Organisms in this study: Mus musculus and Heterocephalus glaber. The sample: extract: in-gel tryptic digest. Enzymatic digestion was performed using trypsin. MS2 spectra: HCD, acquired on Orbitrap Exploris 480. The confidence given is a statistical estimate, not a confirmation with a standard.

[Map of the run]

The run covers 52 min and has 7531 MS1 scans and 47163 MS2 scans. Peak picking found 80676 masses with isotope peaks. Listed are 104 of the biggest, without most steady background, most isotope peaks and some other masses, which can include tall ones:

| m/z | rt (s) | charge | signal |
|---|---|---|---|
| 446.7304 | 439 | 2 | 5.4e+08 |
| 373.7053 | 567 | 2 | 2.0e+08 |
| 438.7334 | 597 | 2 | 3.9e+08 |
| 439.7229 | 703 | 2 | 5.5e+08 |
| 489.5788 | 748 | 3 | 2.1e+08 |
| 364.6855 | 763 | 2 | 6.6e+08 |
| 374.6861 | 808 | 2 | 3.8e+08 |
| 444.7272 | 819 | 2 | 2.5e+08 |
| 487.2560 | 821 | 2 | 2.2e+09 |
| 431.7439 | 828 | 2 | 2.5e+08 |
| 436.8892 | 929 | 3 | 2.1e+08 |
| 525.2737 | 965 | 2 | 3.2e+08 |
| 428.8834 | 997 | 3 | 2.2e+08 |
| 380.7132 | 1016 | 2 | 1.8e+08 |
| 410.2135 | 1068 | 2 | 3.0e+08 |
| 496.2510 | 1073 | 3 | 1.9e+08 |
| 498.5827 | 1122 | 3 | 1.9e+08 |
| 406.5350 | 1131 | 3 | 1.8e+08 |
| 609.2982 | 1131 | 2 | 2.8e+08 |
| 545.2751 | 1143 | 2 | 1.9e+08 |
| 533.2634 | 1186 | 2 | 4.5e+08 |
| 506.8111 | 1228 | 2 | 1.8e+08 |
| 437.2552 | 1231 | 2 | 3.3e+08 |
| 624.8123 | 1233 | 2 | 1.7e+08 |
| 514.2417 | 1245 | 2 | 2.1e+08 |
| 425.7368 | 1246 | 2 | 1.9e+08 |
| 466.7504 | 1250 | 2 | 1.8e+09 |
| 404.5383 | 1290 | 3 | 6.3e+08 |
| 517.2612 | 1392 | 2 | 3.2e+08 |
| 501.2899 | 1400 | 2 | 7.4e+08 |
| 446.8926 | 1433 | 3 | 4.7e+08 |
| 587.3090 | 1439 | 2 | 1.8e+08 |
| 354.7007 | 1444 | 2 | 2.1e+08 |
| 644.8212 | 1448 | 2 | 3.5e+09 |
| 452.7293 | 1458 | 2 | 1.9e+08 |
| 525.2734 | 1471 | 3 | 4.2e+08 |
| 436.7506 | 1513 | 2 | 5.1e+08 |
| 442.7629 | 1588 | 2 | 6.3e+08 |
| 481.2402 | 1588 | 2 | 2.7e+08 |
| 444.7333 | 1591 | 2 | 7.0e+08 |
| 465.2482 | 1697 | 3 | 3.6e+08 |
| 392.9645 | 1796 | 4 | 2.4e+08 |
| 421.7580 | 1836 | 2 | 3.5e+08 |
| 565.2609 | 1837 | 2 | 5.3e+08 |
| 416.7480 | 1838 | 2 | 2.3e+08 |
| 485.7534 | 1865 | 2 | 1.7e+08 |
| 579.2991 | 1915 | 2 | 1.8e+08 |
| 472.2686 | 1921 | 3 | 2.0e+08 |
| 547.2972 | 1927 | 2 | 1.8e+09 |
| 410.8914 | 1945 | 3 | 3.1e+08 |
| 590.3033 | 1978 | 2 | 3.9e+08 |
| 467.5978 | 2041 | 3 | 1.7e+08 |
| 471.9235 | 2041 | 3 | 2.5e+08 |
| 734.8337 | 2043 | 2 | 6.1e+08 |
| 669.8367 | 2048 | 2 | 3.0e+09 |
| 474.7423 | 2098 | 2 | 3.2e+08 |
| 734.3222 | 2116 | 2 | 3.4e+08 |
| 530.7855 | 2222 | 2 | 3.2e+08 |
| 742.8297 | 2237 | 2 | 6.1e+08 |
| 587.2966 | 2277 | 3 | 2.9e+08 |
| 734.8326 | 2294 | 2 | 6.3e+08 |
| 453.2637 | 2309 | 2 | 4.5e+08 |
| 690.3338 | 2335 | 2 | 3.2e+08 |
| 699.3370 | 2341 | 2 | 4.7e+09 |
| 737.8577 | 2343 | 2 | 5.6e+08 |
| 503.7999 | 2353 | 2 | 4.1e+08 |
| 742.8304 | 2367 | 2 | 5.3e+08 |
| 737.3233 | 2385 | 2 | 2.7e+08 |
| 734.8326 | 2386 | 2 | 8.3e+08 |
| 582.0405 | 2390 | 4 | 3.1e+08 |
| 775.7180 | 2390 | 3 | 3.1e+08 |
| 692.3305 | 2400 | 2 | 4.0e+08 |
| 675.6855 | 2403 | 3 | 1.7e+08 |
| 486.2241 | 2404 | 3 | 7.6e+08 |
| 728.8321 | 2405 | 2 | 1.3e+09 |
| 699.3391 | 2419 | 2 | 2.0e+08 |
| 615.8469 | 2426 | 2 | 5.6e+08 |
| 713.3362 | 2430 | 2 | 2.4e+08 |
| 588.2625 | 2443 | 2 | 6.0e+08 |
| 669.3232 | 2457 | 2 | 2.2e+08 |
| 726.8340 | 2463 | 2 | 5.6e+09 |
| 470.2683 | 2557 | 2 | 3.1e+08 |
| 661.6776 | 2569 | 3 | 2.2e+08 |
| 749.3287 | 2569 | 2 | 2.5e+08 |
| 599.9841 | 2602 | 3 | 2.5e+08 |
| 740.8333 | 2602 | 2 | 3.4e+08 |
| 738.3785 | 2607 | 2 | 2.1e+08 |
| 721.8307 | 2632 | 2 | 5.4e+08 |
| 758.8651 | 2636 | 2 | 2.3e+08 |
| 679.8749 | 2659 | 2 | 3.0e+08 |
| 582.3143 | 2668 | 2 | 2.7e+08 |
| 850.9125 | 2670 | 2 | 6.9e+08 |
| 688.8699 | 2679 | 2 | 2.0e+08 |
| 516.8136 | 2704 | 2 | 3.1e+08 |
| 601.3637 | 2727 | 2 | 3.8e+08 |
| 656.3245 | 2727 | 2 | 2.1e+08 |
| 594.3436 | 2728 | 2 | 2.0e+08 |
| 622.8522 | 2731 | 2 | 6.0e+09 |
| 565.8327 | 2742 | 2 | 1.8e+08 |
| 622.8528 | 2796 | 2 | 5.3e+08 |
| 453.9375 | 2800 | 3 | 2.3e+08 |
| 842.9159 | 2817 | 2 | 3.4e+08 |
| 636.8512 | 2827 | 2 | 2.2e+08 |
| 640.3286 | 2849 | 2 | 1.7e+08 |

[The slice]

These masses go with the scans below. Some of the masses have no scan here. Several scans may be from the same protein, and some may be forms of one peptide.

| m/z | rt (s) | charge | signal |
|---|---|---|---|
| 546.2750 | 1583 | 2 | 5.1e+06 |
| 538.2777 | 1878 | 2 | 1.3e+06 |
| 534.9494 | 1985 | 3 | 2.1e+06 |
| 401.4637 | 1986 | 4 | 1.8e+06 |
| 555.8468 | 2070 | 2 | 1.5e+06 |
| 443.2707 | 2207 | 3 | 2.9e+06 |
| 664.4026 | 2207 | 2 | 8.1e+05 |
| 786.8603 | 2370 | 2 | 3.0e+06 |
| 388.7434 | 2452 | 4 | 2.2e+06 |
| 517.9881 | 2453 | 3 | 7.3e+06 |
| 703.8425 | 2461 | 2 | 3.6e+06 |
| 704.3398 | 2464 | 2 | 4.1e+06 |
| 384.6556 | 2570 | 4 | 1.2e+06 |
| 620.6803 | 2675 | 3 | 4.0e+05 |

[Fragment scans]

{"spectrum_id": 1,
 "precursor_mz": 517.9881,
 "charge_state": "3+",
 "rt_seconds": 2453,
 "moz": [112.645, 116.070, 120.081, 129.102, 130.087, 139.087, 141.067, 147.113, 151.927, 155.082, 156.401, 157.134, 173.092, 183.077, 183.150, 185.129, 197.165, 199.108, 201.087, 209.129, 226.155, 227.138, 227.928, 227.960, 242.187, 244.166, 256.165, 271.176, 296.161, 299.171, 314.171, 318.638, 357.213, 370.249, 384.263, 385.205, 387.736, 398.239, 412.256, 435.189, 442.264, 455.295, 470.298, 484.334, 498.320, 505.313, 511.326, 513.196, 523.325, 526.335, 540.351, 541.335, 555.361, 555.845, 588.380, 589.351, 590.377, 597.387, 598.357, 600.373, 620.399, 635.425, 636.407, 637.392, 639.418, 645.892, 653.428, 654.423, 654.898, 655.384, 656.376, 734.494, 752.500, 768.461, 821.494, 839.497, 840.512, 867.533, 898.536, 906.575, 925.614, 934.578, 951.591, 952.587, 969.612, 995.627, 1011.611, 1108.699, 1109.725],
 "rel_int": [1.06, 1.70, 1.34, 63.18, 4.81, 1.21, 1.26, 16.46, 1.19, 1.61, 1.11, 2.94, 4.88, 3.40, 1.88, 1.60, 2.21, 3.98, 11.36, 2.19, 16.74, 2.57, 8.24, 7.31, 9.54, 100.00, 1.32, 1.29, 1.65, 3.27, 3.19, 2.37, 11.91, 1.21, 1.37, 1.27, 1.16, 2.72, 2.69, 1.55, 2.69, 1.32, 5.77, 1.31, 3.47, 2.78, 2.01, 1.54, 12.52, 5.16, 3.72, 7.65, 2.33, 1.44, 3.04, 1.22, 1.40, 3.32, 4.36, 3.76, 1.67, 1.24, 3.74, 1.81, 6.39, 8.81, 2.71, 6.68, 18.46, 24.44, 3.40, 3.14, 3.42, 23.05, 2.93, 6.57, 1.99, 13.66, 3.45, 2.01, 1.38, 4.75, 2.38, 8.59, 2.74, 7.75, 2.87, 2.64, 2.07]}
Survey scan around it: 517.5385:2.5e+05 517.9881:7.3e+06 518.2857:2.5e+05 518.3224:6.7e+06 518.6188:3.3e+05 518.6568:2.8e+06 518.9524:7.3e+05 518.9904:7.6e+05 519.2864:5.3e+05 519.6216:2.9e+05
Call: EALKVLGGALKLDPK
Posterior probability: 0.99
Source protein: Ethylmalonyl-CoA decarboxylase (GW7_05231, G5C4S3, Heterocephalus glaber)
Interpreted peaks: y1-H2O = 129.10, y1-NH3 = 130.09, y1 = 147.11, int(AL-CO) = 157.13, a2 = 173.09, b2-H2O = 183.08, int(AL) = 185.13, b2 = 201.09, y2-H2O = 226.16, y2-NH3 = 227.14, int(LK) = 242.19, y2 = 244.17, b3-H2O = 296.16, int(LGGA) = 299.17, b3 = 314.17, int(KLD) = 357.21, y8-H2O++ = 412.26, b4 = 442.26, int(LKLD) = 470.30, b5-H2O = 523.33, b5 = 541.34, y11++ = 555.85, b12-H2O++ = 588.38, b12++ = 597.39, y5 = 600.37, b6-H2O = 636.41, b6-NH3 = 637.39, b13-H2O++ = 645.89, b6 = 654.42, b13++ = 654.90, b8 = 768.46, b9-H2O = 821.49, b9 = 839.50, y9 = 898.54, b10-H2O = 934.58, b10 = 952.59, y10 = 1011.61

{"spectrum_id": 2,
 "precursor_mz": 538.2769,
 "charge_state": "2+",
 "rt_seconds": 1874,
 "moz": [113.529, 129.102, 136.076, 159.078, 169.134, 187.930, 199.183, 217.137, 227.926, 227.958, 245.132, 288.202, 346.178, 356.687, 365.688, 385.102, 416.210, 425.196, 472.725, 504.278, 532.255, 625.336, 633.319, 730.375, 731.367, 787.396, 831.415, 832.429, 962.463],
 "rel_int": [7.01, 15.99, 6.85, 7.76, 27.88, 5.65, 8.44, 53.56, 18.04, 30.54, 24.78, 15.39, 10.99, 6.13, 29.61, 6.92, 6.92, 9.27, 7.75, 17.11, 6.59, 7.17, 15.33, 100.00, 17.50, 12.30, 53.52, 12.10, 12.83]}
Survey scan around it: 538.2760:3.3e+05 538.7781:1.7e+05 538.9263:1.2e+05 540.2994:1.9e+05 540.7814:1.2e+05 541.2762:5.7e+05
Call: LMTPESEIR
Posterior probability: 0.99
Source protein: Ethylmalonyl-CoA decarboxylase (GW7_05231, G5C4S3, Heterocephalus glaber)
Interpreted peaks: a2 = 217.14, b2 = 245.13, y2 = 288.20, b3 = 346.18, y6-H2O++ = 356.69, y6++ = 365.69, y7++ = 416.21, y8-H2O++ = 472.73, y4 = 504.28, y5 = 633.32, y6 = 730.38, y7 = 831.42, y8 = 962.46

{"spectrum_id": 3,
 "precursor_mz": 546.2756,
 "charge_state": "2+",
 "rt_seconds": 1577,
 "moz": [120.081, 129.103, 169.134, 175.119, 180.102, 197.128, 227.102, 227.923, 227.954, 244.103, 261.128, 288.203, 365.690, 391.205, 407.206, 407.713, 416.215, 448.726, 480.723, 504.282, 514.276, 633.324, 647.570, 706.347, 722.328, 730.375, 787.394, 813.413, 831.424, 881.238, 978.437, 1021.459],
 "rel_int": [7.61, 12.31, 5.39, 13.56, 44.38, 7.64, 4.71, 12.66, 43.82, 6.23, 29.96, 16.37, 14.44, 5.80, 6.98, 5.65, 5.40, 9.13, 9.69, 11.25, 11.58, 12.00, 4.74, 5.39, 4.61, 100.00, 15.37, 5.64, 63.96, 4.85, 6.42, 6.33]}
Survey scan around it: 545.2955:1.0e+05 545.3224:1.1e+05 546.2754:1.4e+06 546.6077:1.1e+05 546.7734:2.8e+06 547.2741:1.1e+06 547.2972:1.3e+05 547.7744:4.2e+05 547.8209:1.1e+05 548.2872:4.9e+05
Against scan 2, this peptide measures about 16.00 Da heavier. The peaks in common include scan 2's y2, y4, y5, y6, y6++, y7 and y7++. Shifted by that mass: scan 2's b2 to 261.13.
Call: LM(ox)TPESEIR
Posterior probability: 0.99
Source protein: Ethylmalonyl-CoA decarboxylase (GW7_05231, G5C4S3, Heterocephalus glaber)
Interpreted peaks: y1 = 175.12, b2-CH4SO = 197.13, int(PE) = 227.10, b2 = 261.13, y2 = 288.20, y6++ = 365.69, y7-H2O++ = 407.21, y7++ = 416.22, y8-H2O++ = 480.72, y4 = 504.28, precursor-CH4SO++ = 514.28, y5 = 633.32, y6 = 730.38, y7-H2O = 813.41, y7 = 831.42

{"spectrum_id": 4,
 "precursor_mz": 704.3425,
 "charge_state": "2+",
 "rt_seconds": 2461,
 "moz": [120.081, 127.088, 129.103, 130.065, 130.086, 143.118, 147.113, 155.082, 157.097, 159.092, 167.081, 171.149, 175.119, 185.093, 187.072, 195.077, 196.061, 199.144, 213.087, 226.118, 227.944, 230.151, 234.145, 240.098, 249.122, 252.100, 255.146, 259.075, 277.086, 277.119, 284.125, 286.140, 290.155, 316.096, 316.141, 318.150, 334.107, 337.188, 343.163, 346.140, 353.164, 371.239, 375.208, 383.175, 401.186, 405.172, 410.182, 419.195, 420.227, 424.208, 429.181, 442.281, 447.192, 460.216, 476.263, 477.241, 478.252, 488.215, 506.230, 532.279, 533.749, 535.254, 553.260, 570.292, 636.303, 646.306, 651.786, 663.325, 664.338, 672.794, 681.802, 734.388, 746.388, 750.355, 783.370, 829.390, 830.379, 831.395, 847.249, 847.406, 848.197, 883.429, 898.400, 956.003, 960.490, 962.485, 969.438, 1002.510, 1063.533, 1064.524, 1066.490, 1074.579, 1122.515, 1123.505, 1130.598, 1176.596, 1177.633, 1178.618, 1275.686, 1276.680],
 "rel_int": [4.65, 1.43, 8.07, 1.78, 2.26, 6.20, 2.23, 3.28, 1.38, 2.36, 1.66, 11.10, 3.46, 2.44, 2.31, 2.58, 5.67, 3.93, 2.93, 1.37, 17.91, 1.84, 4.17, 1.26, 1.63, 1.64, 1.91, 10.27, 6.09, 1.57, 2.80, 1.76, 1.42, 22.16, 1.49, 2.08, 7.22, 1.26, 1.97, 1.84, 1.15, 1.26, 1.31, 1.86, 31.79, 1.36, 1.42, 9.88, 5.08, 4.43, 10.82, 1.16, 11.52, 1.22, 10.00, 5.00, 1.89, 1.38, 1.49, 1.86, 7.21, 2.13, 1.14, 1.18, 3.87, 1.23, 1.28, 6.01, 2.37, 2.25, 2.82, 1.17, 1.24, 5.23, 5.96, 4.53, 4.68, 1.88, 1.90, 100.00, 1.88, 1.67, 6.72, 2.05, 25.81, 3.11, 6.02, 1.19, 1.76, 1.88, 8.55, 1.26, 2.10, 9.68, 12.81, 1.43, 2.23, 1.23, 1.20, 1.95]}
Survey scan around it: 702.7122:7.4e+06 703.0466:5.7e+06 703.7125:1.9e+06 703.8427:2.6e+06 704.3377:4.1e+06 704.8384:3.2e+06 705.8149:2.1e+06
Call: EM(ox)GIIPSWGGTSR as its M+1 isotope
Posterior probability: 0.99
Source protein: Ethylmalonyl-CoA decarboxylase (GW7_05231, G5C4S3, Heterocephalus glaber)
Interpreted peaks: int(PS-CO) = 157.10, W immonium = 159.09, int(PS-H2O) = 167.08, y1 = 175.12, int(PS) = 185.09, b2-CH4SO = 213.09, b2-H2O = 259.08, b2 = 277.09, b3-H2O = 316.10, int(M(ox)GI) = 318.15, b3 = 334.11, a4 = 419.20, y8++ = 424.21, b4-H2O = 429.18, b4 = 447.19, y5-NH3 = 460.22, y5 = 477.24, y6 = 663.33, y7 = 750.36, y8-H2O = 829.39, y8-NH3 = 830.38, y8 = 847.41, y9 = 960.49, y11 = 1130.60

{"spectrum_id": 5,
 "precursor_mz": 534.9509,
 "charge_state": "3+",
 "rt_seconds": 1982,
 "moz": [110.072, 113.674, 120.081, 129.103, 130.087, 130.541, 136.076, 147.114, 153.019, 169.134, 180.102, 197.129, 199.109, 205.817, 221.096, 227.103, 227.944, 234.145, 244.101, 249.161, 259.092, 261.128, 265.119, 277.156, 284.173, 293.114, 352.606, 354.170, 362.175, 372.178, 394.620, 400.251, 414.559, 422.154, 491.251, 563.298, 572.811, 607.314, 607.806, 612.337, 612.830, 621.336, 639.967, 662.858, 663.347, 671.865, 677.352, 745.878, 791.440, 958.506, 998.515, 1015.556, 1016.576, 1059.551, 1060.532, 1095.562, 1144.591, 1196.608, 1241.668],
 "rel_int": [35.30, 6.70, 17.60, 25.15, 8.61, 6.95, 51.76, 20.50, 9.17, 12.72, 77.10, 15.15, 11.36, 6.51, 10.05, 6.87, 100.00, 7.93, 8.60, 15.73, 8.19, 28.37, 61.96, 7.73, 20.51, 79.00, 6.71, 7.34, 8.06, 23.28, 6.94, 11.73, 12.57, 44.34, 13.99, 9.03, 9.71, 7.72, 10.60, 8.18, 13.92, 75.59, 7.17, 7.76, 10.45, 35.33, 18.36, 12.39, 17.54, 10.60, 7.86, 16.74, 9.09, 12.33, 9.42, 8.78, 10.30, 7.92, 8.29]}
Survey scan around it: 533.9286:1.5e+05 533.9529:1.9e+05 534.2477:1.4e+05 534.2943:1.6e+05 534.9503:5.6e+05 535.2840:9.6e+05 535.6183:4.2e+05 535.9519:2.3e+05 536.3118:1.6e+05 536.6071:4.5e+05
Against scan 3, this peptide measures about 511.29 Da heavier. Recurring here: that scan's b2. Shifted by that mass, divided by the ion's charge: that scan's y6 to 1241.67 (y10 here), y6++ to 621.34 (y10++ here), y7++ to 671.87 (y11++ here).
Call: LM(ox)TPESEIRFVHK
Posterior probability: 0.99
Source protein: Ethylmalonyl-CoA decarboxylase (GW7_05231, G5C4S3, Heterocephalus glaber)
Interpreted peaks: H immonium = 110.07, F immonium = 120.08, y1-H2O = 129.10, y1-NH3 = 130.09, y1 = 147.11, b2-CH4SO = 197.13, b2 = 261.13, y2 = 284.17, b3 = 362.18, y6++ = 400.25, y10+++ = 414.56, y9++ = 572.81, y10-H2O++ = 612.34, y10-NH3++ = 612.83, y10++ = 621.34, y11-H2O++ = 662.86, y11-NH3++ = 663.35, y11++ = 671.87, y10 = 1241.67

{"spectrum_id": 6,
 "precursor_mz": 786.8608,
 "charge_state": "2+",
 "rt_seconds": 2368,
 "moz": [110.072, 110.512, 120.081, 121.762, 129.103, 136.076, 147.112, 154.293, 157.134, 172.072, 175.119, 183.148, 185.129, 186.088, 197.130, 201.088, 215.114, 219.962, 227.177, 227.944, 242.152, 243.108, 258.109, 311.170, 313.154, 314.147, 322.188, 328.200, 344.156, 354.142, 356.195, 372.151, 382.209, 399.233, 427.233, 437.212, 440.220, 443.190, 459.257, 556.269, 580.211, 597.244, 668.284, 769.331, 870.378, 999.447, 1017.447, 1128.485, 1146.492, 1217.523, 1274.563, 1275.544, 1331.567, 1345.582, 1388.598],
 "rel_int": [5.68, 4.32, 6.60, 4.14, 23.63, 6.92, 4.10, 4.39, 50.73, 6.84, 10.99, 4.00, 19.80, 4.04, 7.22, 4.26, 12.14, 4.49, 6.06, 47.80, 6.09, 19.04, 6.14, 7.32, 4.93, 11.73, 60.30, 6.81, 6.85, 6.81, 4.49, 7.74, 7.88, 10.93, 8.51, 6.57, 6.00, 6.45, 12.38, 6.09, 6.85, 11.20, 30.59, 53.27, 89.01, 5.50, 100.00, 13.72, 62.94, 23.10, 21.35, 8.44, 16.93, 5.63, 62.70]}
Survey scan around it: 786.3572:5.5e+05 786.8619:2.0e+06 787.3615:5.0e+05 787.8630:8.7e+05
Call: ALGGGAEFTTAC(cam)DFR
Posterior probability: 0.99
Source protein: Ethylmalonyl-CoA decarboxylase (GW7_05231, G5C4S3, Heterocephalus glaber)
Interpreted peaks: F immonium = 120.08, a2 = 157.13, int(GGG) = 172.07, y1 = 175.12, b2 = 185.13, int(GGA) = 186.09, int(AE) = 201.09, b3 = 242.15, int(GGGA) = 243.11, int(GAE) = 258.11, y2 = 322.19, a5 = 328.20, b5 = 356.20, a6 = 399.23, b6 = 427.23, y3 = 437.21, b7 = 556.27, y4-NH3 = 580.21, y4 = 597.24, y5 = 668.28, y6 = 769.33, y7 = 870.38, y8-H2O = 999.45, y8 = 1017.45, y9-H2O = 1128.49, y9 = 1146.49, y10 = 1217.52, y11 = 1274.56, y12 = 1331.57, y13 = 1388.60

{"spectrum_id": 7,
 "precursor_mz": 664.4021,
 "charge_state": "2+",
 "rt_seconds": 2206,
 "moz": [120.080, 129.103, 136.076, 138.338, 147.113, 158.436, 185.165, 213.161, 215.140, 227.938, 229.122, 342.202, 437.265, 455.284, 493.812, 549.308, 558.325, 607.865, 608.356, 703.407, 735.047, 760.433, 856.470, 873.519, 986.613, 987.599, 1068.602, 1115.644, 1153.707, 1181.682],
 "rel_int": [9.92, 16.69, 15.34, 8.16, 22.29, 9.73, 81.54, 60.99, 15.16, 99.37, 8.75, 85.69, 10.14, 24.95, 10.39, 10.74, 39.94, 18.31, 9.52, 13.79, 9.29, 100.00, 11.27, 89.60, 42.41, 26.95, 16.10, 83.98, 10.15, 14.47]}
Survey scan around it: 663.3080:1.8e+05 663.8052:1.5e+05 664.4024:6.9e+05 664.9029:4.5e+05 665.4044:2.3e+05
Call: LVEIIGSREALK
Posterior probability: 0.99
Source protein: Ethylmalonyl-CoA decarboxylase (GW7_05231, G5C4S3, Heterocephalus glaber)
Interpreted peaks: y1-H2O = 129.10, y1 = 147.11, a2 = 185.17, b2 = 213.16, b3 = 342.20, y8++ = 437.27, b4 = 455.28, y9++ = 493.81, y10++ = 558.33, y11++ = 607.87, y6 = 703.41, y7 = 760.43, y8 = 873.52, y9 = 986.61, b10 = 1068.60, y10 = 1115.64, b11 = 1181.68

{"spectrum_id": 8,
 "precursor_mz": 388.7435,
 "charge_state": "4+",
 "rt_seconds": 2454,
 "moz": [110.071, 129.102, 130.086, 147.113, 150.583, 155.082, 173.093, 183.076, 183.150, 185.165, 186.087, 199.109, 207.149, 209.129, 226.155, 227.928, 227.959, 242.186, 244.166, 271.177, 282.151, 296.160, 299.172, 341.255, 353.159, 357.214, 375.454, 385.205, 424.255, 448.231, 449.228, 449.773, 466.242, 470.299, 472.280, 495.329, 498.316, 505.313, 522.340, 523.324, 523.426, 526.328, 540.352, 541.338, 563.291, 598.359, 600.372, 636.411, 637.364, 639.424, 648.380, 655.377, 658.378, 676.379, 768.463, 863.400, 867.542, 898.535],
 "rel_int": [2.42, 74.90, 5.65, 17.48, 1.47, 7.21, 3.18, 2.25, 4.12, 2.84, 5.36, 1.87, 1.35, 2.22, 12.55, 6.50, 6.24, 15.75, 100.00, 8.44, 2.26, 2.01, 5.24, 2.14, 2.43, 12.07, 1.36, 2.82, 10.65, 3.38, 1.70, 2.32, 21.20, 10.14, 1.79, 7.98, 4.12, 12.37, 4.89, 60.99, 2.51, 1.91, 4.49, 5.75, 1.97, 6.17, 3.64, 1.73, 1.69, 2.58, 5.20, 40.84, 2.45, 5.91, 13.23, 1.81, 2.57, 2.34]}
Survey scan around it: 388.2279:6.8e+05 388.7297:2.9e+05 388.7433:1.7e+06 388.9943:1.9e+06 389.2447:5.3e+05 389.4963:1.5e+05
The same neutral mass as scan 1, at another charge and at about the same time. Shared peaks include that scan's b5, b8, y1, y2, y5 and y9.
Call: EALKVLGGALKLDPK
Posterior probability: 0.99
Source protein: Ethylmalonyl-CoA decarboxylase (GW7_05231, G5C4S3, Heterocephalus glaber)
Interpreted peaks: y1-H2O = 129.10, y1-NH3 = 130.09, y1 = 147.11, a2 = 173.09, b2-H2O = 183.08, int(GGA) = 186.09, y2-H2O = 226.16, int(LK) = 242.19, y2 = 244.17, b3-H2O = 296.16, int(LGGA) = 299.17, int(LKV) = 341.26, int(KLD) = 357.21, b4-H2O = 424.26, y9++ = 449.77, int(LKLD) = 470.30, y4 = 472.28, b5-H2O = 523.32, b5 = 541.34, y5 = 600.37, b6-H2O = 636.41, b8 = 768.46, y9 = 898.54

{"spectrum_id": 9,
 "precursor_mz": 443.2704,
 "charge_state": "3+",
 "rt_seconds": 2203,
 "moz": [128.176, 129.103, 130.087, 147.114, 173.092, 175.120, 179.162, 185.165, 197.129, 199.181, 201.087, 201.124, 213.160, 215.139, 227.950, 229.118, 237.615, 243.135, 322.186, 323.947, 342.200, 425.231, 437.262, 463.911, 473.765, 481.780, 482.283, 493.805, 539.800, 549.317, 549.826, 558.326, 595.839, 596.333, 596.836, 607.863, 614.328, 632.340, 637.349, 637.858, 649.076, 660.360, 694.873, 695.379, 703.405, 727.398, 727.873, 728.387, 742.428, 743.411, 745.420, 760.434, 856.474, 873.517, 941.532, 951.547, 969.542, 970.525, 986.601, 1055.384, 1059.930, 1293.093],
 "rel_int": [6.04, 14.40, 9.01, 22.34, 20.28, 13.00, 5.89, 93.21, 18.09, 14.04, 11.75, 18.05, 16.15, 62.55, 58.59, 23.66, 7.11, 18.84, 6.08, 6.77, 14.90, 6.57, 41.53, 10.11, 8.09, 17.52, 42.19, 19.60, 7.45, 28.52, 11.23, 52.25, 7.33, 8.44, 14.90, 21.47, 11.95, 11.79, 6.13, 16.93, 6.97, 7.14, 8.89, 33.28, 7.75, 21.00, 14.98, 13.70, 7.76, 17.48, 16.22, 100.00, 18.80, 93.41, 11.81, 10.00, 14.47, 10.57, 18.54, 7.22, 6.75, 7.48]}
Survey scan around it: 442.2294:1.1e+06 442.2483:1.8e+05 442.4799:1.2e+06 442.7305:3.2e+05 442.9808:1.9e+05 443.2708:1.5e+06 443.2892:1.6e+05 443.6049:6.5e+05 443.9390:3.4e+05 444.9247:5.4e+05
Same neutral mass as scan 7, at another charge and at about the same time. Shared peaks include that scan's y6, y7, y8, y8++, y9, y9++, y10++ and y11++.
Call: LVEIIGSREALK
Posterior probability: 0.99
Source protein: Ethylmalonyl-CoA decarboxylase (GW7_05231, G5C4S3, Heterocephalus glaber)
Interpreted peaks: y1-H2O = 129.10, y1-NH3 = 130.09, y1 = 147.11, int(EA-CO) = 173.09, a2 = 185.17, int(EA) = 201.09, int(VE-CO) = 201.12, b2 = 213.16, int(EI-CO) = 215.14, int(VE) = 229.12, int(EI) = 243.14, b3 = 342.20, y8++ = 437.26, y9++ = 493.81, y10-H2O++ = 549.32, y10++ = 558.33, y11++ = 607.86, y6 = 703.41, y7-H2O = 742.43, y7-NH3 = 743.41, y7 = 760.43, y8 = 873.52, y9 = 986.60

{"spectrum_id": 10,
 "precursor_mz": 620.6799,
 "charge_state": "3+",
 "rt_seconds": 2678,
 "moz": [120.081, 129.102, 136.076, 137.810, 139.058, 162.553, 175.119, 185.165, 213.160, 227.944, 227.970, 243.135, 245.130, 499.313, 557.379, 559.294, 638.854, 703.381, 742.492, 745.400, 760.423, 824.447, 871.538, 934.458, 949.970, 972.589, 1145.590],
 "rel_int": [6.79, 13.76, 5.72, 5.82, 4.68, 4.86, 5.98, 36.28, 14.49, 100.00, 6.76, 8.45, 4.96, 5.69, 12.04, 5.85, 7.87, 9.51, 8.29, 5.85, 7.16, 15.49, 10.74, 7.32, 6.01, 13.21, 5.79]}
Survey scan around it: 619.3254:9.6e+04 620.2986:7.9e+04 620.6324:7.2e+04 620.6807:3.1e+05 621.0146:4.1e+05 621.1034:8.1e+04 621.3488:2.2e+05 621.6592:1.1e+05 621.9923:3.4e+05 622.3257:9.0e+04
Call: VIELENW(kyn)TEGKGLIVR
Posterior probability: 0.85
Source protein: Ethylmalonyl-CoA decarboxylase (GW7_05231, G5C4S3, Heterocephalus glaber)
Interpreted peaks: y1 = 175.12, a2 = 185.17, b2 = 213.16, y5 = 557.38, y11++ = 638.85, y12++ = 703.38, y7 = 742.49, y14++ = 824.45, y8 = 871.54, y9 = 972.59

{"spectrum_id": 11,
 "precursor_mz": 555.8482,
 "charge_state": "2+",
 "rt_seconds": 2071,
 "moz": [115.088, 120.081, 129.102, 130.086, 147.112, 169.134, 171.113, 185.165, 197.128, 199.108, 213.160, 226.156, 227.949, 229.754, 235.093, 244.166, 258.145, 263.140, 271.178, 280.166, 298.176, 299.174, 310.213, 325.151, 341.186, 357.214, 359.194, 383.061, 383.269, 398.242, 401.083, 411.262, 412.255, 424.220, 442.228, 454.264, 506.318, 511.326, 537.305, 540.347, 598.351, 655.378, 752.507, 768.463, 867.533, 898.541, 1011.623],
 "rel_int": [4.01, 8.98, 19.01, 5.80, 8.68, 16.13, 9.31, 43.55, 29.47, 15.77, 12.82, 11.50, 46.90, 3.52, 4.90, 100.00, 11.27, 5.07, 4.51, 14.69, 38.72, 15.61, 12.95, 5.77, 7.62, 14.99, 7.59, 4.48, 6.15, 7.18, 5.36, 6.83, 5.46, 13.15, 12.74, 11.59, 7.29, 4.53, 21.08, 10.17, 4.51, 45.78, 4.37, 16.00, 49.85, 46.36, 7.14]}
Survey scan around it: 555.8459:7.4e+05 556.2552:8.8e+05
Relative to scan 1, the neutral mass is about 441.26 Da lighter. The peaks in common include scan 1's y1, y2, y9 and y10. Shifted by that mass: that scan's b6 to 213.16 (b2 here), b9 to 398.24 (b5 here), b10 to 511.33 (b6 here).
Call: VLGGALKLDPK
Posterior probability: 0.99
Source protein: Ethylmalonyl-CoA decarboxylase (GW7_05231, G5C4S3, Heterocephalus glaber)
Interpreted peaks: y1-H2O = 129.10, y1-NH3 = 130.09, y1 = 147.11, int(LG) = 171.11, a2 = 185.17, b2 = 213.16, y2-H2O = 226.16, y2 = 244.17, int(LGGA) = 299.17, y3-H2O = 341.19, int(KLD) = 357.21, y3 = 359.19, b5 = 398.24, y8-H2O++ = 412.26, y4-H2O = 454.26, y10++ = 506.32, b6 = 511.33, b8 = 752.51, b9 = 867.53, y9 = 898.54, y10 = 1011.62

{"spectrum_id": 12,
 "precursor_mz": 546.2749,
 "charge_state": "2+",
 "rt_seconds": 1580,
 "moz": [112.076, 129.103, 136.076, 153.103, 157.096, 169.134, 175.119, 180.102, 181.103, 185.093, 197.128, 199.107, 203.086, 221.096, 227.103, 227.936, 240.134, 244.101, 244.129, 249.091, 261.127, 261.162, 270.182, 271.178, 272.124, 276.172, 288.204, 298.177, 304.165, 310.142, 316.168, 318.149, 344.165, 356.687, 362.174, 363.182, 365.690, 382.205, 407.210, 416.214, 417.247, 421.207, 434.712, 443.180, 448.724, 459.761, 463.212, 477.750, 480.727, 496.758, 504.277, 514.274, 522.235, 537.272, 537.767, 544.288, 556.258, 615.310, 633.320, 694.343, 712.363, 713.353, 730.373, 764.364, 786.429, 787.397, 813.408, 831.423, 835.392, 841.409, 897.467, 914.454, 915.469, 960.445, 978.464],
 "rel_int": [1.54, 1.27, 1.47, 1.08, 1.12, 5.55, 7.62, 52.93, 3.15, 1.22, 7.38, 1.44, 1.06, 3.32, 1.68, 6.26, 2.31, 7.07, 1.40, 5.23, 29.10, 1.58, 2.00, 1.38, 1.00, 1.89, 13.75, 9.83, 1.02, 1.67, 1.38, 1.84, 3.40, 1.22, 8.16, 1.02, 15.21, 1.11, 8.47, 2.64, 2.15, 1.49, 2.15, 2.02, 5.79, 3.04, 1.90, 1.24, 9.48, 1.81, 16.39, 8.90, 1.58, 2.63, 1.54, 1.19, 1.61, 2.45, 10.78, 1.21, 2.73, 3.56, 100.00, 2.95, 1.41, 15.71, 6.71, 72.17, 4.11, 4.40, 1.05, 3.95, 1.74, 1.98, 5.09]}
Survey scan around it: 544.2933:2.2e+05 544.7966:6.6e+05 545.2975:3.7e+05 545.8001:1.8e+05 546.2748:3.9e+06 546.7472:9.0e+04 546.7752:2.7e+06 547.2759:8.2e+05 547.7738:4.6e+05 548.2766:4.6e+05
The same precursor as scan 3 and at about the same time. Recurring here: scan 3's y1, y2, y4, y5, y6, y6++, y7 and y7++.
Call: LM(ox)TPESEIR
Posterior probability: 0.99
Source protein: Ethylmalonyl-CoA decarboxylase (GW7_05231, G5C4S3, Heterocephalus glaber)
Interpreted peaks: y1 = 175.12, b2-CH4SO = 197.13, int(TP) = 199.11, int(M(ox)T-CO) = 221.10, int(PE) = 227.10, y4-NH3++ = 244.13, int(M(ox)T) = 249.09, b2 = 261.13, y2-NH3 = 271.18, y2 = 288.20, b3-CH4SO = 298.18, b3-H2O = 344.17, y6-H2O++ = 356.69, b3 = 362.17, y6++ = 365.69, y7-H2O++ = 407.21, y7++ = 416.21, y3 = 417.25, int(PESE) = 443.18, y8-H2O++ = 480.73, y4 = 504.28, precursor-CH4SO++ = 514.27, precursor-H2O++ = 537.27, int(PESEI) = 556.26, y5-H2O = 615.31, y5 = 633.32, y6-H2O = 712.36, y6-NH3 = 713.35, y6 = 730.37, y7-H2O = 813.41, y7 = 831.42, y8-CH4SO = 914.45, y8-H2O = 960.45, y8 = 978.46

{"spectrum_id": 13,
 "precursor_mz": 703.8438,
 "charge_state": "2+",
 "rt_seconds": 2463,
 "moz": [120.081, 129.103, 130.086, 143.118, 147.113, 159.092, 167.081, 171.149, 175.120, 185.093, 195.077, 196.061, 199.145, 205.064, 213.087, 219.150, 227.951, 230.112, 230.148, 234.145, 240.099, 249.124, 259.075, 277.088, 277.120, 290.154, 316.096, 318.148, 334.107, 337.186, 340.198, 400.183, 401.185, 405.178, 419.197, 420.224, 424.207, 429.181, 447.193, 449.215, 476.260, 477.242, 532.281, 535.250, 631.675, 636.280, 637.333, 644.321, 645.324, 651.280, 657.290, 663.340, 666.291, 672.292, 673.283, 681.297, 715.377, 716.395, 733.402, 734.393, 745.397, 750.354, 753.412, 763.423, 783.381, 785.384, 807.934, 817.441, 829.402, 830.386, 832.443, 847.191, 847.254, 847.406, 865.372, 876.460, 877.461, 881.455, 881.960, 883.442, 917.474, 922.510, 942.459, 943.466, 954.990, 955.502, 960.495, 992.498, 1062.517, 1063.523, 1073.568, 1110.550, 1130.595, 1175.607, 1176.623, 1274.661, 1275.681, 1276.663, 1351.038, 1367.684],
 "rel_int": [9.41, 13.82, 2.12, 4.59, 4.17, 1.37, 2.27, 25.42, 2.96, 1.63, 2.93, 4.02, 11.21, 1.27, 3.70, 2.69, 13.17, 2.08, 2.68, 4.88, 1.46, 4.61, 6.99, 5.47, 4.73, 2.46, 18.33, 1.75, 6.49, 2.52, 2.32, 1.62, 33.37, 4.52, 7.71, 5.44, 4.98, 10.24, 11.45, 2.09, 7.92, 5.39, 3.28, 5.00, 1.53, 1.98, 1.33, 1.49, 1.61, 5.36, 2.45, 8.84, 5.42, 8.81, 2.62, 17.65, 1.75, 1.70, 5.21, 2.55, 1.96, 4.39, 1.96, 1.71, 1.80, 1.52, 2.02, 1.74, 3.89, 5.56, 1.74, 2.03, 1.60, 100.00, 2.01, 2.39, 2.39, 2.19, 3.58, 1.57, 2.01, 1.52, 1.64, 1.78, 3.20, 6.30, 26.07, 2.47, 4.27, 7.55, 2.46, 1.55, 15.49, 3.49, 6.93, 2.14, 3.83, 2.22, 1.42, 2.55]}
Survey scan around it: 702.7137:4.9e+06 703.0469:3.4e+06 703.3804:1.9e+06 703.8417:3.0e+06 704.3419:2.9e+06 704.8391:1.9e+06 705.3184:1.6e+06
Call: EM(ox)GIIPSWGGTSR
Posterior probability: 0.99
Source protein: Ethylmalonyl-CoA decarboxylase (GW7_05231, G5C4S3, Heterocephalus glaber)
Interpreted peaks: W immonium = 159.09, int(PS-H2O) = 167.08, y1 = 175.12, int(PS) = 185.09, int(M(ox)G) = 205.06, b2-CH4SO = 213.09, b2-H2O = 259.08, b2 = 277.09, b3-H2O = 316.10, int(M(ox)GI) = 318.15, b3 = 334.11, a4 = 419.20, y4 = 420.22, y8++ = 424.21, b4-H2O = 429.18, b4 = 447.19, y5 = 477.24, y7 = 750.35, y8-H2O = 829.40, y8-NH3 = 830.39, y8 = 847.41, y9-NH3 = 943.47, y9 = 960.50, y10 = 1073.57, y11 = 1130.60
Likely co-fragmented peptide: VVFEQTKVIADNVKDWSK, 3+, precursor 702.71. Ions: y1 = 147.11, b2 = 199.15, y2 = 234.15, y4 = 535.25, y7 = 876.46, y9 = 1062.52, y10 = 1175.61

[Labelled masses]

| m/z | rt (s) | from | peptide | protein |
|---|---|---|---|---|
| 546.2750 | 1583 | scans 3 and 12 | LM(ox)TPESEIR | Ethylmalonyl-CoA decarboxylase (G5C4S3) |
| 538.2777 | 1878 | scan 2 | LMTPESEIR | Ethylmalonyl-CoA decarboxylase (G5C4S3) |
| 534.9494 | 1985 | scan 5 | LM(ox)TPESEIRFVHK | Ethylmalonyl-CoA decarboxylase (G5C4S3) |
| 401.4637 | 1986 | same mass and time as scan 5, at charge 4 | LM(ox)TPESEIRFVHK | Ethylmalonyl-CoA decarboxylase (G5C4S3) |
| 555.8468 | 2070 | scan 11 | VLGGALKLDPK | Ethylmalonyl-CoA decarboxylase (G5C4S3) |
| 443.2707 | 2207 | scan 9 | LVEIIGSREALK | Ethylmalonyl-CoA decarboxylase (G5C4S3) |
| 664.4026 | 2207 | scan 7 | LVEIIGSREALK | Ethylmalonyl-CoA decarboxylase (G5C4S3) |
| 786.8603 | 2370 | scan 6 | ALGGGAEFTTAC(cam)DFR | Ethylmalonyl-CoA decarboxylase (G5C4S3) |
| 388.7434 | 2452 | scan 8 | EALKVLGGALKLDPK | Ethylmalonyl-CoA decarboxylase (G5C4S3) |
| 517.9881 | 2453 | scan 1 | EALKVLGGALKLDPK | Ethylmalonyl-CoA decarboxylase (G5C4S3) |
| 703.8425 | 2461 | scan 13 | EM(ox)GIIPSWGGTSR | Ethylmalonyl-CoA decarboxylase (G5C4S3) |
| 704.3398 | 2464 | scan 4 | EM(ox)GIIPSWGGTSR as its M+1 isotope | Ethylmalonyl-CoA decarboxylase (G5C4S3) |
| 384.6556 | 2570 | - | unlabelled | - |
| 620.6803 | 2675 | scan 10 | VIELENW(kyn)TEGKGLIVR | Ethylmalonyl-CoA decarboxylase (G5C4S3) |

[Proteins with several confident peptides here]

- Scans 1, 2, 3, 4, 5, 6, 7, 8, 9, 10, 11, 12 and 13: 8 peptides of Ethylmalonyl-CoA decarboxylase (GW7_05231, G5C4S3, Heterocephalus glaber). These scans cover residues 89-104 and 157-220 of its 306 residues.